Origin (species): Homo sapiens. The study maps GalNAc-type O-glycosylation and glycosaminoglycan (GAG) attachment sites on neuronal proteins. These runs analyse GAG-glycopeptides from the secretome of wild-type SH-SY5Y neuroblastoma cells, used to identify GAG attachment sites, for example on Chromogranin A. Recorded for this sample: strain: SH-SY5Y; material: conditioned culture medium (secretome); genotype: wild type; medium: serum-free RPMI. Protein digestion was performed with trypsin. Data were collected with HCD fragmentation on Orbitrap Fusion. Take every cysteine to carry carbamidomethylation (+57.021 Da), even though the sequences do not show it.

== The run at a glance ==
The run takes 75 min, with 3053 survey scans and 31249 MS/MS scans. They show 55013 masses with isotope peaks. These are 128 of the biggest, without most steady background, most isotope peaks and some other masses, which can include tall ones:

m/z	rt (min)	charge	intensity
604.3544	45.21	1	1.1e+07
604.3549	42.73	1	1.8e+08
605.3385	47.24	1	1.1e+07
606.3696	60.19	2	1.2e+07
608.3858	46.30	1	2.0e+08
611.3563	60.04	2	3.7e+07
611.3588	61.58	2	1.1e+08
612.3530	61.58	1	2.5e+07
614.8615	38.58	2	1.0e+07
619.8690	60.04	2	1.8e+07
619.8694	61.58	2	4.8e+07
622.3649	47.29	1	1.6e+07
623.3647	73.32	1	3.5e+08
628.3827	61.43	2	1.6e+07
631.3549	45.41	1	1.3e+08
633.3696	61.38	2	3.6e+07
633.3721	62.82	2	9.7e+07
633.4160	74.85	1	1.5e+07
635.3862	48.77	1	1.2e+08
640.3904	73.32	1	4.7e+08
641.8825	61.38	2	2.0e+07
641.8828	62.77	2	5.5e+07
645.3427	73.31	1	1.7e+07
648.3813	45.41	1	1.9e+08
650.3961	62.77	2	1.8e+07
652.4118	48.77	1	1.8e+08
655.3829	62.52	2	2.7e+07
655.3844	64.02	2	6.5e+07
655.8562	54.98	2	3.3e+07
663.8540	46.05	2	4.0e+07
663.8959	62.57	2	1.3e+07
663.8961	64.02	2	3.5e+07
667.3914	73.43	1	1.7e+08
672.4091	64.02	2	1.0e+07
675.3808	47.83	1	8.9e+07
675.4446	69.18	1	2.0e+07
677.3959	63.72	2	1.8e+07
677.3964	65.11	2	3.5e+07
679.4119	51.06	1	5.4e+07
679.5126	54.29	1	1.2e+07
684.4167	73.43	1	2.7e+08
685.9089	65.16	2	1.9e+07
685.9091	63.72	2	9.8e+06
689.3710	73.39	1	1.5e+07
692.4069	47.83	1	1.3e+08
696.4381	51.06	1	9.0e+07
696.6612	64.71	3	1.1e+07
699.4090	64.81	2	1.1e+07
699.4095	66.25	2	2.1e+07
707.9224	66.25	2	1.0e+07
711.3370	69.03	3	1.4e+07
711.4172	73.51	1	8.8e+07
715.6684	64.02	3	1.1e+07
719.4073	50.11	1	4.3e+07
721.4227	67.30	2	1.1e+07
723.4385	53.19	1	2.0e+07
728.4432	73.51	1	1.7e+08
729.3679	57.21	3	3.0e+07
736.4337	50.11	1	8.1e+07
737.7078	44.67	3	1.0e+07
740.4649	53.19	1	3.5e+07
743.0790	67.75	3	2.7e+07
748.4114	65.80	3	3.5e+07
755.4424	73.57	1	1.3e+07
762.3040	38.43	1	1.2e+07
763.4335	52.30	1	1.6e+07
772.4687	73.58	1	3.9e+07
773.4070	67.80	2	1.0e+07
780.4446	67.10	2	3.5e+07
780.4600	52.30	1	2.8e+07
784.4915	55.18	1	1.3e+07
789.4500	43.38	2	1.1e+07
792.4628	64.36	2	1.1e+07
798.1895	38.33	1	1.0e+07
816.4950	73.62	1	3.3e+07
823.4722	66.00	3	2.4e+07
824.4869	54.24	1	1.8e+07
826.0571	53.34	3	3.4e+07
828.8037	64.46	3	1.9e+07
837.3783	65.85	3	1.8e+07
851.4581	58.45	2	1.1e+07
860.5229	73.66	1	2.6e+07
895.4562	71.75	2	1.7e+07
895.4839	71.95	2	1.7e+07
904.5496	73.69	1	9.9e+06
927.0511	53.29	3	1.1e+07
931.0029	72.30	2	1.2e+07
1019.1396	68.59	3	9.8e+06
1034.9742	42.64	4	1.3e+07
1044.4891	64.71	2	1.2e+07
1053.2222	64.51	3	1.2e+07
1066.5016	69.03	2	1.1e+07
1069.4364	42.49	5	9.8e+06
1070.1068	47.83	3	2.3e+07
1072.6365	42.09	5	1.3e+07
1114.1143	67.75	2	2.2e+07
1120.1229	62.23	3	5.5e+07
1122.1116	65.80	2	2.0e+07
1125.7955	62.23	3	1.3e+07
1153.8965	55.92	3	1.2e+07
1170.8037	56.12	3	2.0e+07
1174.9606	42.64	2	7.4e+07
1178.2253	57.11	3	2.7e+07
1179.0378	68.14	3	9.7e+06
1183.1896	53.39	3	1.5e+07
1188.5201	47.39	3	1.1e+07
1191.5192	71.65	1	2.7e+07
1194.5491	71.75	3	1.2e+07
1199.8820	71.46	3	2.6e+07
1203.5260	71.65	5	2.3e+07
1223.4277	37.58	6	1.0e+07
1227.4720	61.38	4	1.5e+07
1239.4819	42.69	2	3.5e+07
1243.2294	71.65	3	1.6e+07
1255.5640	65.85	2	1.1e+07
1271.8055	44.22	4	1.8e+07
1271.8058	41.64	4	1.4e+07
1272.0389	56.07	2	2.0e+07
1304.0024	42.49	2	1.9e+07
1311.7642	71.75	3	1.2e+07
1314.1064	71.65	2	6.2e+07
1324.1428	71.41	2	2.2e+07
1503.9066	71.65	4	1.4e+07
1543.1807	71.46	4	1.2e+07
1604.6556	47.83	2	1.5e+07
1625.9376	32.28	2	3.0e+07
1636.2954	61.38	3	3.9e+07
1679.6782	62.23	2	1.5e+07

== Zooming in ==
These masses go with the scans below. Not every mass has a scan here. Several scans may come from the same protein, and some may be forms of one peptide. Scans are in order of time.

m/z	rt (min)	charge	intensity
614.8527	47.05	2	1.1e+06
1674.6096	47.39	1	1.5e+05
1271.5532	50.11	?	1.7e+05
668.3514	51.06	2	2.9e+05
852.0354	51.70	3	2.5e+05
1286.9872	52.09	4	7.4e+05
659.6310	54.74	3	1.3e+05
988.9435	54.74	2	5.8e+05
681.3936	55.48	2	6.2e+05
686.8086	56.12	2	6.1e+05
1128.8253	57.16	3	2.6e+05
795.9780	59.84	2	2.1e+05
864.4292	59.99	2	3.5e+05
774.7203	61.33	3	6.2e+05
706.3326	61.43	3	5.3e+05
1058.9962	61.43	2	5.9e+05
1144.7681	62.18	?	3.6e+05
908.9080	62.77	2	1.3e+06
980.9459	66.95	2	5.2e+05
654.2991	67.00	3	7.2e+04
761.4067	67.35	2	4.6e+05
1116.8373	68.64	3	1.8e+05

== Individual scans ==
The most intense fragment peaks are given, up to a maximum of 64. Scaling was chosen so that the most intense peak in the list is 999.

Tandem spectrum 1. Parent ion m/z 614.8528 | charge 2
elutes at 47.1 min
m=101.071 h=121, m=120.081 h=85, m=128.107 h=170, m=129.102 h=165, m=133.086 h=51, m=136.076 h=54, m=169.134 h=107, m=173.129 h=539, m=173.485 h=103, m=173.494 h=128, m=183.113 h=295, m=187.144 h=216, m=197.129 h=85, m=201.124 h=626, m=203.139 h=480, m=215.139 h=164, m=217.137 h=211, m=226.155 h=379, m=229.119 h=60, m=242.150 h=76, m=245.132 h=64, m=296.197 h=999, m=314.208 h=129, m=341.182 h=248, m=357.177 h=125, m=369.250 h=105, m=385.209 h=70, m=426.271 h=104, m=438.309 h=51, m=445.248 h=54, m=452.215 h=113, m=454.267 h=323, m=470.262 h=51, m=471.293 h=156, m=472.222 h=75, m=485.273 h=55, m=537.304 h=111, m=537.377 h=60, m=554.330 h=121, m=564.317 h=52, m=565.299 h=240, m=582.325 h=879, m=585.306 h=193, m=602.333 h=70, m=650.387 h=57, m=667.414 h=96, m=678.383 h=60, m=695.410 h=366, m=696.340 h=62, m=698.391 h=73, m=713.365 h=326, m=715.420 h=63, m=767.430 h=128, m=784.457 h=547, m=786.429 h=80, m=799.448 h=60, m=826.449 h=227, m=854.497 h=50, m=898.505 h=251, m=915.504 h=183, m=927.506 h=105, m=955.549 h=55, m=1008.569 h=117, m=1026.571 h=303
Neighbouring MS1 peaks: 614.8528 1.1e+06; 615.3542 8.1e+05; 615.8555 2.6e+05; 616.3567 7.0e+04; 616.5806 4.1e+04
Call: VTIMPKDIQLA (very strong)
Source protein: Histone H3.3 (H3-3A, P84243) (or a close relative)
Marked peaks:
- y2, 203.14
- y7, 784.46
- y8, 915.50
- b2, 201.12
- b3, 314.21
- b4, 445.25
- b8, 898.51
- b9, 1026.57
- y4-H2O, 426.27
- y7-NH3, 767.43
- b2-H2O, 183.11
- b3-H2O, 296.20
- a2, 173.13
- int. PKD, 341.18
- int. DIQ, 357.18
- int. PKDI, 454.27
- int. DIQL, 470.26
- int. MPKD, 472.22
- int. KDIQ, 485.27
- int. PKDIQ, 582.33
- int. PKDIQL, 695.41
- Imm-Q, 101.07

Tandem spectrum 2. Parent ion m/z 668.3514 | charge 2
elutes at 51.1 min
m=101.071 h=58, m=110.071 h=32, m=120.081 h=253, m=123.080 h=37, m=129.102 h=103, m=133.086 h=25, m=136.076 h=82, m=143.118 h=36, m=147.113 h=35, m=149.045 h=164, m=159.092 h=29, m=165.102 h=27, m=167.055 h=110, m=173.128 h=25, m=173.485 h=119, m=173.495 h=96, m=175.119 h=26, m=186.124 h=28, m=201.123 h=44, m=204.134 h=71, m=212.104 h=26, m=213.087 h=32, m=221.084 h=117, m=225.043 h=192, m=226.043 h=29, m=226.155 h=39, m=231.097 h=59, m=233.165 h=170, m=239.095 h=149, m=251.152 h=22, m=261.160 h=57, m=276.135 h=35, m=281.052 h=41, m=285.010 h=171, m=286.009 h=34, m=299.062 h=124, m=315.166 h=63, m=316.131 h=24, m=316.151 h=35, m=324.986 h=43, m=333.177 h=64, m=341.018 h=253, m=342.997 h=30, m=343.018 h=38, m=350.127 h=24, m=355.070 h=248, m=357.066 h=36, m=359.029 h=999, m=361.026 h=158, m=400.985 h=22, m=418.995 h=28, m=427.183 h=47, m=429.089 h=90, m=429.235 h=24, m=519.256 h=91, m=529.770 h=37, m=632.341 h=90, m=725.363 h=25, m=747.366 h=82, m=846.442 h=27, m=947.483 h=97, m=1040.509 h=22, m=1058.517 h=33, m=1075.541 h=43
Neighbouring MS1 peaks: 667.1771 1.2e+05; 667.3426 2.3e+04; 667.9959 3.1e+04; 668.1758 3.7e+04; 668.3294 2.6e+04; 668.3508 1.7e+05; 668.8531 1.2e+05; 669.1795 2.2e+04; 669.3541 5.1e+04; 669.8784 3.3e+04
Call: IFQTVDLWEGK (very strong)
Source protein: Transgelin-2 (TAGLN2, P37802) (or a close relative)
Marked peaks:
- y1, 147.11
- y2, 204.13
- y3, 333.18
- y4, 519.26
- y5, 632.34
- y6, 747.37
- y7, 846.44
- y8, 947.48
- y9, 1075.54
- b2, 261.16
- y1-H2O, 129.10
- y2-H2O, 186.12
- y3-H2O, 315.17
- y3-NH3, 316.15
- y9-NH3, 1058.52
- a2, 233.17
- int. TVDL, 429.24
- Imm-Q, 101.07
- Imm-F, 120.08
- Imm-W, 159.09

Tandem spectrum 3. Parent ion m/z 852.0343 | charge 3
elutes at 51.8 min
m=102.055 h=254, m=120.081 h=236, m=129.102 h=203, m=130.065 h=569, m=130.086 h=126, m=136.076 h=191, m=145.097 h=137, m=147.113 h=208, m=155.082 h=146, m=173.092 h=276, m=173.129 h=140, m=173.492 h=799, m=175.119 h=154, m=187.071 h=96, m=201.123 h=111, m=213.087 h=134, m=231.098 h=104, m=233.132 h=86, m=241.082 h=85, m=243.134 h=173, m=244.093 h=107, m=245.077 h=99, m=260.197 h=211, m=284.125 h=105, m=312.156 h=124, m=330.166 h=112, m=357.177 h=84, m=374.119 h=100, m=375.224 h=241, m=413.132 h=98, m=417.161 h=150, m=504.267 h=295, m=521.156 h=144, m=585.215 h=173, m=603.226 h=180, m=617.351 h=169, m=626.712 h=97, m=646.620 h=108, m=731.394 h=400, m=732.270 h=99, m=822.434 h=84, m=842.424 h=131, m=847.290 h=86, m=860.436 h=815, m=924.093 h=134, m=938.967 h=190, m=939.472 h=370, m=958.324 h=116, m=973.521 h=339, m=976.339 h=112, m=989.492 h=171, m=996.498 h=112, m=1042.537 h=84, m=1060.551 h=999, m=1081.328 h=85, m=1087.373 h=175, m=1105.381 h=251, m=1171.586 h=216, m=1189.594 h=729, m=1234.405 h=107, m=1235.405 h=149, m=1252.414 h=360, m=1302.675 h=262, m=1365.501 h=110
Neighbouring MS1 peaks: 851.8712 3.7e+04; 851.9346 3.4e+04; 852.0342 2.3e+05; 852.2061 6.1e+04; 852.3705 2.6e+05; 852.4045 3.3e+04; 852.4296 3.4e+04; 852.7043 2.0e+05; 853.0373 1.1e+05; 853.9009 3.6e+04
Call: ATEDGEEDEEM[Oxidation]IESIENLEDLK (very strong)
Source protein: DNA replication licensing factor MCM2 (MCM2, P49736)
Marked peaks:
- y1, 147.11
- y2, 260.20
- y3, 375.22
- y4, 504.27
- y5, 617.35
- y6, 731.39
- y7, 860.44
- y8, 973.52
- y9, 1060.55
- y10, 1189.59
- y11, 1302.68
- b2, 173.09
- b4, 417.16
- b6, 603.23
- b7, 732.27
- b8, 847.29
- b9, 976.34
- b10, 1105.38
- b11, 1252.41
- b12, 1365.50
- y1-H2O, 129.10
- y1-NH3, 130.09
- y7-H2O, 842.42
- y9-H2O, 1042.54
- y10-H2O, 1171.59
- b2-H2O, 155.08
- b3-H2O, 284.13
- b6-H2O, 585.22
- b9-H2O, 958.32
- b10-H2O, 1087.37
- b11-H2O, 1234.41
- a2, 145.10
- int. SI-CO, 173.13
- int. GE, 187.07
- int. SI, 201.12
- int. TE-H2O, 213.09
- int. TE, 231.10
- int. IE, 243.13
- int. EN, 244.09
- int. ED, 245.08
- int. IES-H2O, 312.16
- int. IES, 330.17
- int. IEN, 357.18
- int. EED, 374.12
- int. DEEM[Oxidation], 521.16
- Imm-E, 102.06
- b11-H2O iso1, 1235.41

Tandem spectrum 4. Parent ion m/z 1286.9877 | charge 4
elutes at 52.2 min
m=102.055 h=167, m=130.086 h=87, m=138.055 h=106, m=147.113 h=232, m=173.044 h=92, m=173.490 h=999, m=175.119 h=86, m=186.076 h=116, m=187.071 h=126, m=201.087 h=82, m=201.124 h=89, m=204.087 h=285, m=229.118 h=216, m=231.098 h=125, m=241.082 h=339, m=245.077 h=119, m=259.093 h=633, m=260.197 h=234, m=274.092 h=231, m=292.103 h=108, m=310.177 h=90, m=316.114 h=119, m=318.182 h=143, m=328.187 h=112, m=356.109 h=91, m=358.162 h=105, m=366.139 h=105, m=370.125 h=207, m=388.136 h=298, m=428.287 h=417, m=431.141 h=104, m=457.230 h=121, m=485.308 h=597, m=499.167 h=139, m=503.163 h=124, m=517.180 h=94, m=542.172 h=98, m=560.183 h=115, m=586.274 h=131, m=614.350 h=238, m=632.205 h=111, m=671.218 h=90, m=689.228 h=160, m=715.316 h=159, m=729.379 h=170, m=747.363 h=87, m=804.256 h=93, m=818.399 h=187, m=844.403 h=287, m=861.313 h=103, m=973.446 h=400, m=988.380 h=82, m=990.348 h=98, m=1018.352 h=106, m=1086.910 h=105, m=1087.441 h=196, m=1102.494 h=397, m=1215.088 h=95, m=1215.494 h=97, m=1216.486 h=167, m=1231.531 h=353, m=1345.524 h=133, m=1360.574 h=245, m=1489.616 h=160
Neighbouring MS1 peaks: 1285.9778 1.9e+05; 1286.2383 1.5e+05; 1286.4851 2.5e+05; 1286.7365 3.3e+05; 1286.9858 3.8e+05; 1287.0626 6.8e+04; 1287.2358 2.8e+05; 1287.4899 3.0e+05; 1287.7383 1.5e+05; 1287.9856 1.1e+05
Call: none found

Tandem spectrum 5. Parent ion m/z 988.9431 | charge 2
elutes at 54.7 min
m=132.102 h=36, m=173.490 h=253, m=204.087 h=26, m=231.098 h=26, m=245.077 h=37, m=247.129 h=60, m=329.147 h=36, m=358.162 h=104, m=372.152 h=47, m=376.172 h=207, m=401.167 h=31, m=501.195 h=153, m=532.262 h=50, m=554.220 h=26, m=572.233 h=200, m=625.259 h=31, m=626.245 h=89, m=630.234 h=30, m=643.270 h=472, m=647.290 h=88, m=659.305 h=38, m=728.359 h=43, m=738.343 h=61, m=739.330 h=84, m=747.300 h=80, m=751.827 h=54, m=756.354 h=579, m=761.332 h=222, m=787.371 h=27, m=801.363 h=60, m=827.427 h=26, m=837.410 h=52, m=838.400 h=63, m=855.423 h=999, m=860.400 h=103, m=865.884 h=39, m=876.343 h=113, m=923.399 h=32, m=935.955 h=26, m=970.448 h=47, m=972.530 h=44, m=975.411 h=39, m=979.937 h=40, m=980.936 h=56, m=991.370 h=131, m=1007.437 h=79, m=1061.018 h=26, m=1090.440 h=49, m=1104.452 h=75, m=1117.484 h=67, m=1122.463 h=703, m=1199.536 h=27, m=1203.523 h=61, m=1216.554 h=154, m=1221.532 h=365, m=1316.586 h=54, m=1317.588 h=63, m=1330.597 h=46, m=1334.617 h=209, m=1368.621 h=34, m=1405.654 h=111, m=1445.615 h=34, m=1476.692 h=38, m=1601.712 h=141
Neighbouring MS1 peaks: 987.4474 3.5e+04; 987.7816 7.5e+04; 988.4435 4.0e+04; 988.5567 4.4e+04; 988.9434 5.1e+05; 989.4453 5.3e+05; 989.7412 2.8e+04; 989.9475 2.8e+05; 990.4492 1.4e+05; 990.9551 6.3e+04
Call: DQQEAALVDM[Oxidation]VNDGVEDL (very strong)
Source protein: Glutathione S-transferase P (GSTP1, P09211)
Marked peaks:
- y1, 132.10
- y2, 247.13
- y3, 376.17
- y5, 532.26
- y6, 647.29
- y7, 761.33
- y8, 860.40
- y9, 1007.44
- y10, 1122.46
- y11, 1221.53
- y12, 1334.62
- y13, 1405.65
- y14, 1476.69
- b3, 372.15
- b4, 501.20
- b5, 572.23
- b6, 643.27
- b7, 756.35
- b8, 855.42
- b9, 970.45
- b10, 1117.48
- b11, 1216.55
- b12, 1330.60
- b13, 1445.62
- b15, 1601.71
- y3-H2O, 358.16
- y10-H2O, 1104.45
- y11-H2O, 1203.52
- y12-NH3, 1317.59
- b5-H2O, 554.22
- b6-H2O, 625.26
- b6-NH3, 626.25
- b7-H2O, 738.34
- b7-NH3, 739.33
- b8-H2O, 837.41
- b8-NH3, 838.40
- b11-NH3, 1199.54
- a7, 728.36
- a8, 827.43
- precursor-H2O++, 979.94
- int. ED, 245.08
- int. QEA, 329.15
- int. DGVE, 401.17

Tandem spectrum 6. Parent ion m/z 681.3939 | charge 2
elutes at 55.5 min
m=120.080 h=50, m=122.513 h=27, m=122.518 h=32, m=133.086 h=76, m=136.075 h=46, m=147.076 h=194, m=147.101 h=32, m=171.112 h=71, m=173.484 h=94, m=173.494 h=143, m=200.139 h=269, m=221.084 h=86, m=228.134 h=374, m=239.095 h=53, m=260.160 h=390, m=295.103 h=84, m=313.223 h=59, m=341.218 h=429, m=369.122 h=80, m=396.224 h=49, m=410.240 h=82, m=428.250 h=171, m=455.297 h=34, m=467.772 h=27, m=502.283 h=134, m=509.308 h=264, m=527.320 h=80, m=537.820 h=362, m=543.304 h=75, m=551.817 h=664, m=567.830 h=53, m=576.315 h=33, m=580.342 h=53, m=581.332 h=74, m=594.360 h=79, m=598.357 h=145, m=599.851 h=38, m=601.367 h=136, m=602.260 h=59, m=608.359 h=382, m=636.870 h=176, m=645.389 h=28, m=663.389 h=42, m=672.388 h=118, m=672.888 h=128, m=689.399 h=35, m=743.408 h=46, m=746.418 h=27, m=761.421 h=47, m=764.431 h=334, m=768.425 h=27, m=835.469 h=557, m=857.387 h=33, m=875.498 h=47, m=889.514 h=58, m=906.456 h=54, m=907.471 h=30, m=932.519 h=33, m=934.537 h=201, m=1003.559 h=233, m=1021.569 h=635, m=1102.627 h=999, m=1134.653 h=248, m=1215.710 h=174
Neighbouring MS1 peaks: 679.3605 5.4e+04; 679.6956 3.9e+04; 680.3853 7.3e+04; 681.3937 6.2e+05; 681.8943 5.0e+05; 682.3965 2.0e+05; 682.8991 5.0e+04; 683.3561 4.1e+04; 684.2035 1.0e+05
Call: NLLSVAYKNVIGA (very strong)
Source protein: 14-3-3 protein epsilon (YWHAE, P62258)
Marked peaks:
- y2, 147.08
- y3, 260.16
- y6, 601.37
- y7, 764.43
- y8, 835.47
- y9, 934.54
- y9++, 467.77
- y10, 1021.57
- y11, 1134.65
- y11++, 567.83
- b2, 228.13
- b3, 341.22
- b4, 428.25
- b5, 527.32
- b6, 598.36
- b7, 761.42
- b8, 889.51
- b9, 1003.56
- b9++, 502.28
- b10, 1102.63
- b10++, 551.82
- b11, 1215.71
- b11++, 608.36
- b12++, 636.87
- b4-H2O, 410.24
- b5-H2O, 509.31
- b6-H2O, 580.34
- b6-NH3, 581.33
- b7-H2O, 743.41
- b10-NH3++, 543.30
- b11-NH3++, 599.85
- a2, 200.14
- a3, 313.22
- precursor-H2O++, 672.39
- int. VA, 171.11
- int. KNVI, 455.30
- Imm-Y, 136.08
- precursor-H2O++ iso1, 672.89

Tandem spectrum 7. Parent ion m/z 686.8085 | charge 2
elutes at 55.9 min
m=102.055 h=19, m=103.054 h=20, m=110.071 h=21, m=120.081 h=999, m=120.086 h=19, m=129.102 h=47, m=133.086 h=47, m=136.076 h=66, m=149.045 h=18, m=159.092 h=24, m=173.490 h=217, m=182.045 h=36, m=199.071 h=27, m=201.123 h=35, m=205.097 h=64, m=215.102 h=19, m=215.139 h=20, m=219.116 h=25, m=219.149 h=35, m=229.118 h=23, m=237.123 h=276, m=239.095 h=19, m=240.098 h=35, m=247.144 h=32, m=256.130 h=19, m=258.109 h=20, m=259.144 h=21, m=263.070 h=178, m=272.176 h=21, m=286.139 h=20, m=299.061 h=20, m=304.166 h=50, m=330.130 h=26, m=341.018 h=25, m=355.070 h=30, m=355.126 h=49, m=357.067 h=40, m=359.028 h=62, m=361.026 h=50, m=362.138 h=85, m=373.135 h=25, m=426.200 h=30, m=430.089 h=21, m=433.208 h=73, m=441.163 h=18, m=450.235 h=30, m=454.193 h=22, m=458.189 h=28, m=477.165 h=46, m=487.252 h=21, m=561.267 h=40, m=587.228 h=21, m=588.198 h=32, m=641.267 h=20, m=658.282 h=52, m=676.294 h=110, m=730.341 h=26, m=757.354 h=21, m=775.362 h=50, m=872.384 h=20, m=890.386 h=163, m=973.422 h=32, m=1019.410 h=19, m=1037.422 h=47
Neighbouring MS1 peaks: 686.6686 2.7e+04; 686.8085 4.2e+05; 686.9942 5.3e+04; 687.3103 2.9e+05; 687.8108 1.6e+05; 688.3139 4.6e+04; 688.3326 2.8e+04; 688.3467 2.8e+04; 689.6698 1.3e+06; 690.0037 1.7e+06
Call: FGVEQDVDM[Oxidation]VFA (very strong)
Source protein: Pyruvate kinase PKM (PKM, P14618)
Marked peaks:
- y2, 237.12
- b2, 205.10
- b3, 304.17
- b4, 433.21
- b5, 561.27
- b6, 676.29
- b7, 775.36
- b8, 890.39
- b9, 1037.42
- b6-H2O, 658.28
- b7-H2O, 757.35
- b8-H2O, 872.38
- b9-CH4SO, 973.42
- b9-H2O, 1019.41
- int. VE-CO, 201.12
- int. DV, 215.10
- int. VF-CO, 219.15
- int. VE, 229.12
- int. EQ-H2O, 240.10
- int. VF, 247.14
- int. EQ, 258.11
- int. DM[Oxidation], 263.07
- int. GVE, 286.14
- int. DVD, 330.13
- int. EQD-H2O, 355.13
- int. VDM[Oxidation], 362.14
- int. EQD, 373.14
- int. QDVD, 458.19
- int. DVDM[Oxidation], 477.17
- Imm-E, 102.06
- Imm-F, 120.08

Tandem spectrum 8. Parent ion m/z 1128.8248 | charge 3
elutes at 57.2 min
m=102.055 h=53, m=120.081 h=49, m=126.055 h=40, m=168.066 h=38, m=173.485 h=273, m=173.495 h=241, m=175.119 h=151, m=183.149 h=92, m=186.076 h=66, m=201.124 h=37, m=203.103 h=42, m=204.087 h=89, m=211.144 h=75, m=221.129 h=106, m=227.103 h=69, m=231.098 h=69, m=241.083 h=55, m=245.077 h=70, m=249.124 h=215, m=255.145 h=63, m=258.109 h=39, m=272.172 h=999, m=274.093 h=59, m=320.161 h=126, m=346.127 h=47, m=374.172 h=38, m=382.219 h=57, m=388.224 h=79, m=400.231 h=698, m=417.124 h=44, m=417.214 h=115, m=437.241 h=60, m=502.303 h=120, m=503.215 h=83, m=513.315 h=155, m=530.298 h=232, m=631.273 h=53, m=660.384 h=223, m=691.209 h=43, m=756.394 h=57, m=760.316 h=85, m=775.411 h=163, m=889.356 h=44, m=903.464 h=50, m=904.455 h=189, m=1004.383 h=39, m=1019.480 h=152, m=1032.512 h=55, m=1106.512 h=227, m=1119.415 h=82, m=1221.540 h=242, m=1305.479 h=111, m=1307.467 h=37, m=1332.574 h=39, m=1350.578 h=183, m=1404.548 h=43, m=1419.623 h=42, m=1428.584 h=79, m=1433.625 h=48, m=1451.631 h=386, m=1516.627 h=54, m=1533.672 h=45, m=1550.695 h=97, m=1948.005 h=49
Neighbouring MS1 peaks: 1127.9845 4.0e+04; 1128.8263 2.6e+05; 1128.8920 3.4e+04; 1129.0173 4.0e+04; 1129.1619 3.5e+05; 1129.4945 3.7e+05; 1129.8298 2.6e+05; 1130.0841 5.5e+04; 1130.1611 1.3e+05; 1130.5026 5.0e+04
Call: TFAPLPEFEQEEDDGEVTEDSDEDFIQPR (very strong)
Source protein: E3 ubiquitin-protein ligase TRIM33 (TRIM33, Q9UPN9)
Marked peaks:
- y1, 175.12
- y2, 272.17
- y3, 400.23
- y4, 513.32
- y5, 660.38
- y6, 775.41
- y7, 904.46
- y8, 1019.48
- y9, 1106.51
- y10, 1221.54
- y11, 1350.58
- y12, 1451.63
- y13, 1550.70
- b2, 249.12
- b3, 320.16
- b4, 417.21
- b5, 530.30
- b7, 756.39
- b8, 903.46
- b9, 1032.51
- b13, 1533.67
- y2-NH3, 255.15
- y3-H2O, 382.22
- y11-H2O, 1332.57
- y12-H2O, 1433.63
- a2, 221.13
- a5, 502.30
- int. PL-CO, 183.15
- int. VT, 201.12
- int. TE-CO, 203.10
- int. PL, 211.14
- int. PE, 227.10
- int. TE, 231.10
- int. ED, 245.08
- int. EQ, 258.11
- int. TED, 346.13
- int. PEF, 374.17
- int. EDDG, 417.12
- int. PLPE, 437.24
- int. PEFE, 503.22
- int. PEFEQ, 631.27
- int. PEFEQE, 760.32
- Imm-E, 102.06
- Imm-F, 120.08

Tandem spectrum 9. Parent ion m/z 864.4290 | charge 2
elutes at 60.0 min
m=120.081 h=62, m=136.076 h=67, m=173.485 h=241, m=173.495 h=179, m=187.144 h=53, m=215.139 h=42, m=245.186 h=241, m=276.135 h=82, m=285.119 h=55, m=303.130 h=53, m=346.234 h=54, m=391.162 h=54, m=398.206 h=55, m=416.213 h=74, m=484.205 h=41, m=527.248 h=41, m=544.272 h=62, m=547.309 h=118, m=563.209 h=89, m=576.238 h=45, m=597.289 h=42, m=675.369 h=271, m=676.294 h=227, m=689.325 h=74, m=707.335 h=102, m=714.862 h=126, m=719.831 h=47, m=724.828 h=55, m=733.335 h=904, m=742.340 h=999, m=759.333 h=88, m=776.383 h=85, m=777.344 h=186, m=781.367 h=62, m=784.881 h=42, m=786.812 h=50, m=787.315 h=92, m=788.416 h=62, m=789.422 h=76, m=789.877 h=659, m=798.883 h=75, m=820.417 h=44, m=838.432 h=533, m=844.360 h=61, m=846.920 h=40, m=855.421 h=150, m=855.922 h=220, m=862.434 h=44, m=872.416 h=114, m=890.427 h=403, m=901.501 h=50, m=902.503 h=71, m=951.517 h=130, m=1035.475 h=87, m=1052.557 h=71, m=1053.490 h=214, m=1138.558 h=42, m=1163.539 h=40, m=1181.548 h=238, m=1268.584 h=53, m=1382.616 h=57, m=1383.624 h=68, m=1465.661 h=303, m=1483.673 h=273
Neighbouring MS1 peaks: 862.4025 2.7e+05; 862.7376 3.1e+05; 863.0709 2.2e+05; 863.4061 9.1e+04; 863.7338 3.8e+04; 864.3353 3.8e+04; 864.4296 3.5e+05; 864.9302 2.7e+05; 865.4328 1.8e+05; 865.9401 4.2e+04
Call: FQDGDLTLYQSNTIL (very strong)
Source protein: Glutathione S-transferase P (GSTP1, P09211)
Marked peaks:
- y2, 245.19
- y3, 346.23
- y5, 547.31
- y6, 675.37
- y7, 838.43
- y8, 951.52
- y9, 1052.56
- b2, 276.14
- b3, 391.16
- b5, 563.21
- b6, 676.29
- b7, 777.34
- b8, 890.43
- b9, 1053.49
- b10, 1181.55
- b11, 1268.58
- b12, 1382.62
- b13, 1483.67
- y7-H2O, 820.42
- b7-H2O, 759.33
- b8-H2O, 872.42
- b9-H2O, 1035.48
- b10-H2O, 1163.54
- b13-H2O, 1465.66
- a8, 862.43
- precursor-H2O++, 855.42
- precursor-NH3++, 855.92
- int. LT-CO, 187.14
- int. LT, 215.14
- int. SNT-H2O, 285.12
- int. SNT, 303.13
- int. SNTI, 416.21
- Imm-F, 120.08
- Imm-Y, 136.08
- b12 iso1, 1383.62

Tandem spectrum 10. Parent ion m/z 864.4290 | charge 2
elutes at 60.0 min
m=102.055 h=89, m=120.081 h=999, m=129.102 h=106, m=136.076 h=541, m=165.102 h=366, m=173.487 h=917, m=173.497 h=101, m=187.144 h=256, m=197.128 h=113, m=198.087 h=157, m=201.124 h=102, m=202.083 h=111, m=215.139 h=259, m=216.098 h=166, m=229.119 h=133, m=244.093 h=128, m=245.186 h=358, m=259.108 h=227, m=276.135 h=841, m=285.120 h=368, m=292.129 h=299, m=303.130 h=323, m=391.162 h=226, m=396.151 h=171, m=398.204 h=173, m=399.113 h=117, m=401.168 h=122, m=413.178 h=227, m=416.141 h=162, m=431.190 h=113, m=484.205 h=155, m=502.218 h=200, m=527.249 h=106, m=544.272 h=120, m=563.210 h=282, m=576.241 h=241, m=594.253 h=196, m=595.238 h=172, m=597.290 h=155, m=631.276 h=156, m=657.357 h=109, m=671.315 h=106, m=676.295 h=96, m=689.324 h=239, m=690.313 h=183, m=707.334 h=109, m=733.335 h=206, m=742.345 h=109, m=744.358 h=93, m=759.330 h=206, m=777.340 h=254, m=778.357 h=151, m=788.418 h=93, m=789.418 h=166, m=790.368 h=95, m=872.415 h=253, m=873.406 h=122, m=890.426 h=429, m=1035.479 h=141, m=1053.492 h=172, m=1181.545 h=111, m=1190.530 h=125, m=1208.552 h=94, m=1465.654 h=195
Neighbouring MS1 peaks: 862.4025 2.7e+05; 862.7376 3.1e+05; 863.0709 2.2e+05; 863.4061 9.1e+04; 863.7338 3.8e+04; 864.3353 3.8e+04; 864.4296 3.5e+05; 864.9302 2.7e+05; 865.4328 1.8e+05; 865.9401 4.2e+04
Same precursor as scan 9 and at about the same time. Recurring here: scan 9's b3, b5, b6, b7, b8, b9, b10 and y2.
Call: FQDGDLTLYQSNTIL (very strong)
Source protein: Glutathione S-transferase P (GSTP1, P09211)
Marked peaks:
- y2, 245.19
- b2, 276.14
- b3, 391.16
- b5, 563.21
- b6, 676.30
- b7, 777.34
- b8, 890.43
- b9, 1053.49
- b10, 1181.55
- y6-H2O, 657.36
- b2-NH3, 259.11
- b7-H2O, 759.33
- b8-H2O, 872.42
- b8-NH3, 873.41
- b9-H2O, 1035.48
- b13-H2O, 1465.65
- int. SNT-H2O, 285.12
- int. SNT, 303.13
- int. DGDL, 401.17
- int. QDGD, 416.14
- int. QSNT, 431.19
- Imm-F, 120.08
- Imm-Y, 136.08

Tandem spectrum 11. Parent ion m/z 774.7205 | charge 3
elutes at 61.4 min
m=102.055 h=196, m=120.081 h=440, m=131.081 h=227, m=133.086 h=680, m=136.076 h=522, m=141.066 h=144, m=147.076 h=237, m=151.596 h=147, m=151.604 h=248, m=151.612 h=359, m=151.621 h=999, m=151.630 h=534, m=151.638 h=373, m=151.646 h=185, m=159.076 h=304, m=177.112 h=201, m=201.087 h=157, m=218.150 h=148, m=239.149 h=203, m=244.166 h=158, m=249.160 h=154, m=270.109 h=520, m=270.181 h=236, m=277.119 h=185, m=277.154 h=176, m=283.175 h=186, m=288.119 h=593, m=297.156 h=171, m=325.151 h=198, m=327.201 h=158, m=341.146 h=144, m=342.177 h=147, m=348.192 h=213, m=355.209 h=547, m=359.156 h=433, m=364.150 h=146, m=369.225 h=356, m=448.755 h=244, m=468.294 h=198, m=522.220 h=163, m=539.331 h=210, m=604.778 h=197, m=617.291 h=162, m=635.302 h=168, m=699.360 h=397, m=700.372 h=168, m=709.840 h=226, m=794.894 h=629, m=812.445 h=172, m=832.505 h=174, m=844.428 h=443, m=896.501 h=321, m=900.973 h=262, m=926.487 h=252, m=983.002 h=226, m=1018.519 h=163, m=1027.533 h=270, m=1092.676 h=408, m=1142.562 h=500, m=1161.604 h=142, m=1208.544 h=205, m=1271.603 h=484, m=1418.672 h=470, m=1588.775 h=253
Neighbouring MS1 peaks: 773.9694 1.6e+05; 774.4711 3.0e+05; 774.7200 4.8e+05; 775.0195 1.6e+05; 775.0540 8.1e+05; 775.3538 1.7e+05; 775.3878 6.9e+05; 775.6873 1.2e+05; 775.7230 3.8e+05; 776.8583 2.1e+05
Call: ASEAYLVGLFEDTNLCAIHAK (very strong)
Source protein: Histone H3.3 (H3-3A, P84243) (or a close relative)
Marked peaks:
- y2, 218.15
- y3, 355.21
- y4, 468.29
- y5, 539.33
- y6, 699.36
- y7, 812.45
- y8, 926.49
- y9, 1027.53
- y10, 1142.56
- y11, 1271.60
- y12, 1418.67
- y12++, 709.84
- y14, 1588.78
- y14++, 794.89
- y15++, 844.43
- y16++, 900.97
- b2, 159.08
- b3, 288.12
- b4, 359.16
- b5, 522.22
- b6, 635.30
- b2-H2O, 141.07
- b3-H2O, 270.11
- b4-H2O, 341.15
- b6-H2O, 617.29
- a2, 131.08
- int. EA, 201.09
- int. YL-CO, 249.16
- int. LVG, 270.18
- int. FE, 277.12
- int. YL, 277.15
- int. AYL, 348.19
- int. EAY, 364.15
- Imm-E, 102.06
- Imm-F, 120.08
- Imm-Y, 136.08

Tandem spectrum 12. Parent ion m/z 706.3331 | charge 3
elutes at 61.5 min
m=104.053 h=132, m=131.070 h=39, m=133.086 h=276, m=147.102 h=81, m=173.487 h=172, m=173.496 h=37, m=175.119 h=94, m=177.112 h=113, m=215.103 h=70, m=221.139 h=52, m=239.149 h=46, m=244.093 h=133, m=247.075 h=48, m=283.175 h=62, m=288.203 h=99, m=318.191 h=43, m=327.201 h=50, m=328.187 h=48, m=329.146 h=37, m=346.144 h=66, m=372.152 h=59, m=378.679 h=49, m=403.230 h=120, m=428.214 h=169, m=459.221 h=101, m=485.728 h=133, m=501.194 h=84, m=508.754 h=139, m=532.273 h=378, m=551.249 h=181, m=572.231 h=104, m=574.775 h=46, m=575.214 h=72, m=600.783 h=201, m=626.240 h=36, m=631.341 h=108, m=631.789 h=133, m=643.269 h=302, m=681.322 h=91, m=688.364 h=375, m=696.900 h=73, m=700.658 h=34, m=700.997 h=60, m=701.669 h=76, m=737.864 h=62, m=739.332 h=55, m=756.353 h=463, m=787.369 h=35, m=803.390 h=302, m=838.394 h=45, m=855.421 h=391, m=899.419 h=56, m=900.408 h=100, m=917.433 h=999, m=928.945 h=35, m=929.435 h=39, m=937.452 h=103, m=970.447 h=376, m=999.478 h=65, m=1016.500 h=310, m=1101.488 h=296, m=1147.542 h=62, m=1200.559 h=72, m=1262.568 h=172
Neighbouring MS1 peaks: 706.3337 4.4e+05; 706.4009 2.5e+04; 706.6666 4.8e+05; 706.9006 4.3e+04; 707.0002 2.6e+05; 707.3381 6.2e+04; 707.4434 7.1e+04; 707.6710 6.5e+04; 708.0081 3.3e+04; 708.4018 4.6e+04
Against scan 5, the neutral mass is about 140.11 Da heavier. Recurring here: that scan's b3, b4, b5, b6, b7, b8 and b9. Moved by the same mass: that scan's y9 to 1147.54 (y10 here), y10 to 1262.57 (y11 here).
Call: DQQEAALVDMVNDGVEDLR (very strong)
Source protein: Glutathione S-transferase P (GSTP1, P09211)
Marked peaks:
- y1, 175.12
- y2, 288.20
- y3, 403.23
- y4, 532.27
- y5, 631.34
- y6, 688.36
- y7, 803.39
- y8, 917.43
- y8++, 459.22
- y9, 1016.50
- y9++, 508.75
- y10, 1147.54
- y11, 1262.57
- y11++, 631.79
- y12++, 681.32
- y13++, 737.86
- y17++, 937.45
- b2, 244.09
- b3, 372.15
- b4, 501.19
- b5, 572.23
- b6, 643.27
- b7, 756.35
- b8, 855.42
- b9, 970.45
- b10, 1101.49
- b11, 1200.56
- y8-H2O, 899.42
- y8-NH3, 900.41
- y9-NH3, 999.48
- y17-NH3++, 928.95
- b6-NH3, 626.24
- b7-NH3, 739.33
- b8-NH3, 838.39
- precursor-NH3+++, 700.66
- int. VD, 215.10
- int. DM, 247.08
- int. LVD, 328.19
- int. QEA, 329.15
- int. VDM, 346.14
- Imm-M, 104.05
- precursor-NH3+++ iso1, 701.00

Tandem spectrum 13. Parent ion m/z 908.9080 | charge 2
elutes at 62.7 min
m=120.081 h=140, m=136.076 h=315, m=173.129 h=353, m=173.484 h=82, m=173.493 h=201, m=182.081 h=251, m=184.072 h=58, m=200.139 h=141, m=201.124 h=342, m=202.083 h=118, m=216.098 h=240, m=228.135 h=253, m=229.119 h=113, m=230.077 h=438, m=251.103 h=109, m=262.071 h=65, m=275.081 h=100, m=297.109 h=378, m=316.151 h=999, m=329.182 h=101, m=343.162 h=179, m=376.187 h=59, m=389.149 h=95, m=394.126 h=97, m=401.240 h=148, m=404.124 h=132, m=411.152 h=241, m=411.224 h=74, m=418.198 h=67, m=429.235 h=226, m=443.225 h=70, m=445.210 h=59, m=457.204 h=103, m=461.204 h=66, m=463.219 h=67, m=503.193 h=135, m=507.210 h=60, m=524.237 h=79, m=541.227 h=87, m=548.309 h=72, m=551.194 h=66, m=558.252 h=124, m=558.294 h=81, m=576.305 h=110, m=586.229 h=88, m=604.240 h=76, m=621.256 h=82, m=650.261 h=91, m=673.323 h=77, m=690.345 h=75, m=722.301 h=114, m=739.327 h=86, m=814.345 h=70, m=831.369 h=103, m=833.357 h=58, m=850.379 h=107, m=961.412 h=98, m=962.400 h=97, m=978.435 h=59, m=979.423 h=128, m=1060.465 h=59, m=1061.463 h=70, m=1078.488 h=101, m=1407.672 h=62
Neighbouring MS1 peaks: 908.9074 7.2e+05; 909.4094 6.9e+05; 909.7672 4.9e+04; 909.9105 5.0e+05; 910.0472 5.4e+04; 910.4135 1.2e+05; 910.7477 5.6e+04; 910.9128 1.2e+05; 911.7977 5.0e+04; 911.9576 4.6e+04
Call: SLDLFNCEVTNLNDY (very strong)
Source protein: Acidic leucine-rich nuclear phosphoprotein 32 family member A (ANP32A, P39687) (or a close relative)
Marked peaks:
- y1, 182.08
- y2, 297.11
- y3, 411.15
- y4, 524.24
- y6, 739.33
- b2, 201.12
- b3, 316.15
- b4, 429.24
- b5, 576.31
- b6, 690.35
- b7, 850.38
- b8, 979.42
- b9, 1078.49
- y3-NH3, 394.13
- y4-NH3, 507.21
- y5-NH3, 621.26
- y6-NH3, 722.30
- b4-H2O, 411.22
- b5-H2O, 558.29
- b6-NH3, 673.32
- b7-NH3, 833.36
- b8-H2O, 961.41
- b8-NH3, 962.40
- b9-NH3, 1061.46
- a2, 173.13
- a4, 401.24
- a5, 548.31
- int. NL-CO, 200.14
- int. ND-CO, 202.08
- int. TN, 216.10
- int. NL, 228.14
- int. LD, 229.12
- int. ND, 230.08
- int. NC, 275.08
- int. TNL, 329.18
- int. LND, 343.16
- int. DLF, 376.19
- int. CEV, 389.15
- int. NCE, 404.12
- int. TNLN, 443.23
- int. NLND, 457.20
- int. NCEV, 503.19
- int. FNCE, 551.19
- Imm-F, 120.08
- Imm-Y, 136.08

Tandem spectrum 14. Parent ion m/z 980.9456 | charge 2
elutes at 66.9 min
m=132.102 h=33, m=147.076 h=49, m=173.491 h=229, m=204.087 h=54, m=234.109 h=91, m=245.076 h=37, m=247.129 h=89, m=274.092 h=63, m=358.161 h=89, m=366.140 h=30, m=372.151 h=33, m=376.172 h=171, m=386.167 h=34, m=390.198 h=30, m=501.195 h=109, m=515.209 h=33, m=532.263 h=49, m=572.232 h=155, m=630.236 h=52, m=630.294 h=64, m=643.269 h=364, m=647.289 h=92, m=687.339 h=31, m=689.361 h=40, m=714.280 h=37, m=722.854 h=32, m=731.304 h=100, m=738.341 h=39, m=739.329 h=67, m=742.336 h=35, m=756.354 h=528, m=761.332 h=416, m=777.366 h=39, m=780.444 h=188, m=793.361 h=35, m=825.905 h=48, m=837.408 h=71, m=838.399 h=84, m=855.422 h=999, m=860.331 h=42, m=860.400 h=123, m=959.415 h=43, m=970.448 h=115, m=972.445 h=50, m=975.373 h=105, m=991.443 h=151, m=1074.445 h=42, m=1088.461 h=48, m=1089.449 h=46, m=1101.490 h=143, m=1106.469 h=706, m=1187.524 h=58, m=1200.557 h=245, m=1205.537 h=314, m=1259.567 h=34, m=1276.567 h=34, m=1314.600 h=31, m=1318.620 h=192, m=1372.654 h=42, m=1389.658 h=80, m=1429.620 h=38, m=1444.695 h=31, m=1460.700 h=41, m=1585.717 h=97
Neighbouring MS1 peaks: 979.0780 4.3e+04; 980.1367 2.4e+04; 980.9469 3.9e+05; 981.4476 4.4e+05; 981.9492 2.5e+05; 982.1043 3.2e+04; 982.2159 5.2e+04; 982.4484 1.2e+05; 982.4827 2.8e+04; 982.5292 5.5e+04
Relative to scan 5, the neutral mass is about 15.99 Da lighter. Shared peaks include that scan's b9, y1, y2, y3, y5, y6, y7 and y8. Shifted by that mass: that scan's b10 to 1101.49, b11 to 1200.56, b12 to 1314.60, b13 to 1429.62, b15 to 1585.72.
Call: DQQEAALVDMVNDGVEDL (very strong)
Source protein: Glutathione S-transferase P (GSTP1, P09211)
Marked peaks:
- y1, 132.10
- y2, 247.13
- y3, 376.17
- y5, 532.26
- y6, 647.29
- y7, 761.33
- y8, 860.40
- y9, 991.44
- y10, 1106.47
- y11, 1205.54
- y12, 1318.62
- y13, 1389.66
- y14, 1460.70
- b3, 372.15
- b4, 501.20
- b5, 572.23
- b6, 643.27
- b7, 756.35
- b8, 855.42
- b9, 970.45
- b10, 1101.49
- b11, 1200.56
- b12, 1314.60
- b13, 1429.62
- b15, 1585.72
- y3-H2O, 358.16
- y10-H2O, 1088.46
- y10-NH3, 1089.45
- y11-H2O, 1187.52
- b7-H2O, 738.34
- b7-NH3, 739.33
- b8-H2O, 837.41
- b8-NH3, 838.40
- int. ED, 245.08
- int. QQE, 386.17

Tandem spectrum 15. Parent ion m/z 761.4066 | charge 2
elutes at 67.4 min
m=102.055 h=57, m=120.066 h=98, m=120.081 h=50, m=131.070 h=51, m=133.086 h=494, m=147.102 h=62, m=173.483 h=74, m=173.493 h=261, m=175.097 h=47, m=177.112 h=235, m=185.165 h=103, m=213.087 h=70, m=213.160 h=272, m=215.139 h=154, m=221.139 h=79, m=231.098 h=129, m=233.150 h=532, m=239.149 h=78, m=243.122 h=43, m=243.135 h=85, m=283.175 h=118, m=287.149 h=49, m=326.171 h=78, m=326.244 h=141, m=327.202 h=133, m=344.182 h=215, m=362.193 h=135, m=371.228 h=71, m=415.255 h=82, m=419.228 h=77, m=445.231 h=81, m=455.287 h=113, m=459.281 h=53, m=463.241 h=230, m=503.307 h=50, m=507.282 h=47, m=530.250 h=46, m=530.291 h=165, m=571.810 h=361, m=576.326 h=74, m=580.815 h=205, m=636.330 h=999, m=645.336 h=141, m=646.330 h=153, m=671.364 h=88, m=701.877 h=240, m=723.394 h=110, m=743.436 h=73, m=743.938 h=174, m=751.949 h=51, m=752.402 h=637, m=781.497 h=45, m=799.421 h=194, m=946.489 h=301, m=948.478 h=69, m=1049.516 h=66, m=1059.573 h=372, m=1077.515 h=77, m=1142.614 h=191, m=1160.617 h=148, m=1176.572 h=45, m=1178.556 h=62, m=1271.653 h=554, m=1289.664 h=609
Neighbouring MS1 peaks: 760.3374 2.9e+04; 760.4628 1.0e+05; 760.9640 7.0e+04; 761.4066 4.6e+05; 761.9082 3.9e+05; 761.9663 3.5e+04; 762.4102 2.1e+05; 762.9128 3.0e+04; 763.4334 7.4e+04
Call: VLLESEQFLTELT (very strong)
Source protein: Signal recognition particle 14 kDa protein (SRP14, P37108)
Marked peaks:
- y1, 120.07
- y2, 233.15
- y3, 362.19
- y4, 463.24
- y5, 576.33
- y6, 723.39
- b2, 213.16
- b3, 326.24
- b4, 455.29
- b6, 671.36
- b7, 799.42
- b8, 946.49
- b9, 1059.57
- b10, 1160.62
- b11, 1289.66
- y1-H2O, 102.06
- y2-H2O, 215.14
- y3-H2O, 344.18
- y4-H2O, 445.23
- y9-H2O, 1049.52
- y10-H2O, 1178.56
- b10-H2O, 1142.61
- b11-H2O, 1271.65
- a2, 185.17
- precursor-H2O++, 752.40
- int. TE-H2O, 213.09
- int. TE, 231.10
- int. LE, 243.14
- Imm-F, 120.08

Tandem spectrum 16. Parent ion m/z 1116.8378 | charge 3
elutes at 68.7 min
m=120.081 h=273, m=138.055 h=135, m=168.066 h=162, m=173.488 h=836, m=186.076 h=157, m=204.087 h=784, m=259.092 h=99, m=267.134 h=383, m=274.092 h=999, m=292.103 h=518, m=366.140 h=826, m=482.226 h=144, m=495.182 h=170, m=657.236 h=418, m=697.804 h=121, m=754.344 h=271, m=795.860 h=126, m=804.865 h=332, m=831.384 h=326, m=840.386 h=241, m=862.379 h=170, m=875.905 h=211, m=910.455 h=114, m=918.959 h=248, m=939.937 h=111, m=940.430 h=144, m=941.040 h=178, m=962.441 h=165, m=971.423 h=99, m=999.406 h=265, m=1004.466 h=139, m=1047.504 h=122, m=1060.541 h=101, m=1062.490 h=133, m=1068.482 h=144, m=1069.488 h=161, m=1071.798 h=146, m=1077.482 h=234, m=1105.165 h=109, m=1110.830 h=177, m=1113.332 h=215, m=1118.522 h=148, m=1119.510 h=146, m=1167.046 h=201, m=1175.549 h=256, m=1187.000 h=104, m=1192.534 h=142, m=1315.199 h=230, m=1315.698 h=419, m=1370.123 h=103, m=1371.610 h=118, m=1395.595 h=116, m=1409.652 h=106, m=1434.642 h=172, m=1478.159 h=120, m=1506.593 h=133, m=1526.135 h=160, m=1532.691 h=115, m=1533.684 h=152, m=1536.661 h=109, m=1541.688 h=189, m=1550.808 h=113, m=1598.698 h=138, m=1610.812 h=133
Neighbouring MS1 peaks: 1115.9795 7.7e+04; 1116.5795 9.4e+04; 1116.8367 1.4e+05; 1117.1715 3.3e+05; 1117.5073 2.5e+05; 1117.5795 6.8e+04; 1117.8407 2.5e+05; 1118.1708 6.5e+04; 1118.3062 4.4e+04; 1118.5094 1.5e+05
Call: EALKDEYDDLSDLTAAQQETLSDWESQFT (strong)
Source protein: Membrane-associated progesterone receptor component 1 (PGRMC1, O00264)
Marked peaks:
- y2, 267.13
- y4, 482.23
- y8, 999.41
- y13, 1598.70
- b10, 1192.53
- b12++, 697.80
- b13++, 754.34
- b14++, 804.87
- b15++, 840.39
- b16++, 875.91
- b17++, 939.94
- b19++, 1068.48
- b21++, 1175.55
- b27++, 1541.69
- b7-H2O, 831.38
- b14-H2O++, 795.86
- b21-NH3++, 1167.05
- b27-H2O++, 1532.69
- precursor-H2O+++, 1110.83
- Imm-F, 120.08

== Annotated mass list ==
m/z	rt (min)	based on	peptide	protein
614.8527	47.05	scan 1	VTIMPKDIQLA	H3-3A (or a close relative)
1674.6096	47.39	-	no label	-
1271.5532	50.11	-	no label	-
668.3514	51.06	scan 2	IFQTVDLWEGK	TAGLN2 (or a close relative)
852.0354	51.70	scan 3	ATEDGEEDEEM[Oxidation]IESIENLEDLK	MCM2
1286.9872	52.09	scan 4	no label	-
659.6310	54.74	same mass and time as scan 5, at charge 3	DQQEAALVDM[Oxidation]VNDGVEDL	GSTP1
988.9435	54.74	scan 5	DQQEAALVDM[Oxidation]VNDGVEDL	GSTP1
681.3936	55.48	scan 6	NLLSVAYKNVIGA	YWHAE
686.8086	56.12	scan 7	FGVEQDVDM[Oxidation]VFA	PKM
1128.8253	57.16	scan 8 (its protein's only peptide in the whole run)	TFAPLPEFEQEEDDGEVTEDSDEDFIQPR	TRIM33 (rests on one peptide)
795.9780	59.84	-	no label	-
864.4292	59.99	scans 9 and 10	FQDGDLTLYQSNTIL	GSTP1
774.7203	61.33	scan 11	ASEAYLVGLFEDTNLCAIHAK	H3-3A (or a close relative)
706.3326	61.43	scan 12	DQQEAALVDMVNDGVEDLR	GSTP1
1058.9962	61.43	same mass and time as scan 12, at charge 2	DQQEAALVDMVNDGVEDLR	GSTP1
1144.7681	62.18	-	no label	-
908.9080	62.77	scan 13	SLDLFNCEVTNLNDY	ANP32A (or a close relative)
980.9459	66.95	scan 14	DQQEAALVDMVNDGVEDL	GSTP1
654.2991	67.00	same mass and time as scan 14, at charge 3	DQQEAALVDMVNDGVEDL	GSTP1
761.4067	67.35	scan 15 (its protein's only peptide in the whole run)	VLLESEQFLTELT	SRP14 (rests on one peptide)
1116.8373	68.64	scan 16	EALKDEYDDLSDLTAAQQETLSDWESQFT	PGRMC1

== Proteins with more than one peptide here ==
- Scans 1 and 11: 2 peptides of Histone H3.3 (H3-3A, P84243). These scans cover residues 96-116 and 118-128 of its 136 residues. Each could also come from a close relative.
- Scans 5, 9, 10, 12 and 14: 3 peptides of Glutathione S-transferase P (GSTP1, P09211). These scans cover residues 56-70 and 83-101 of its 210 residues.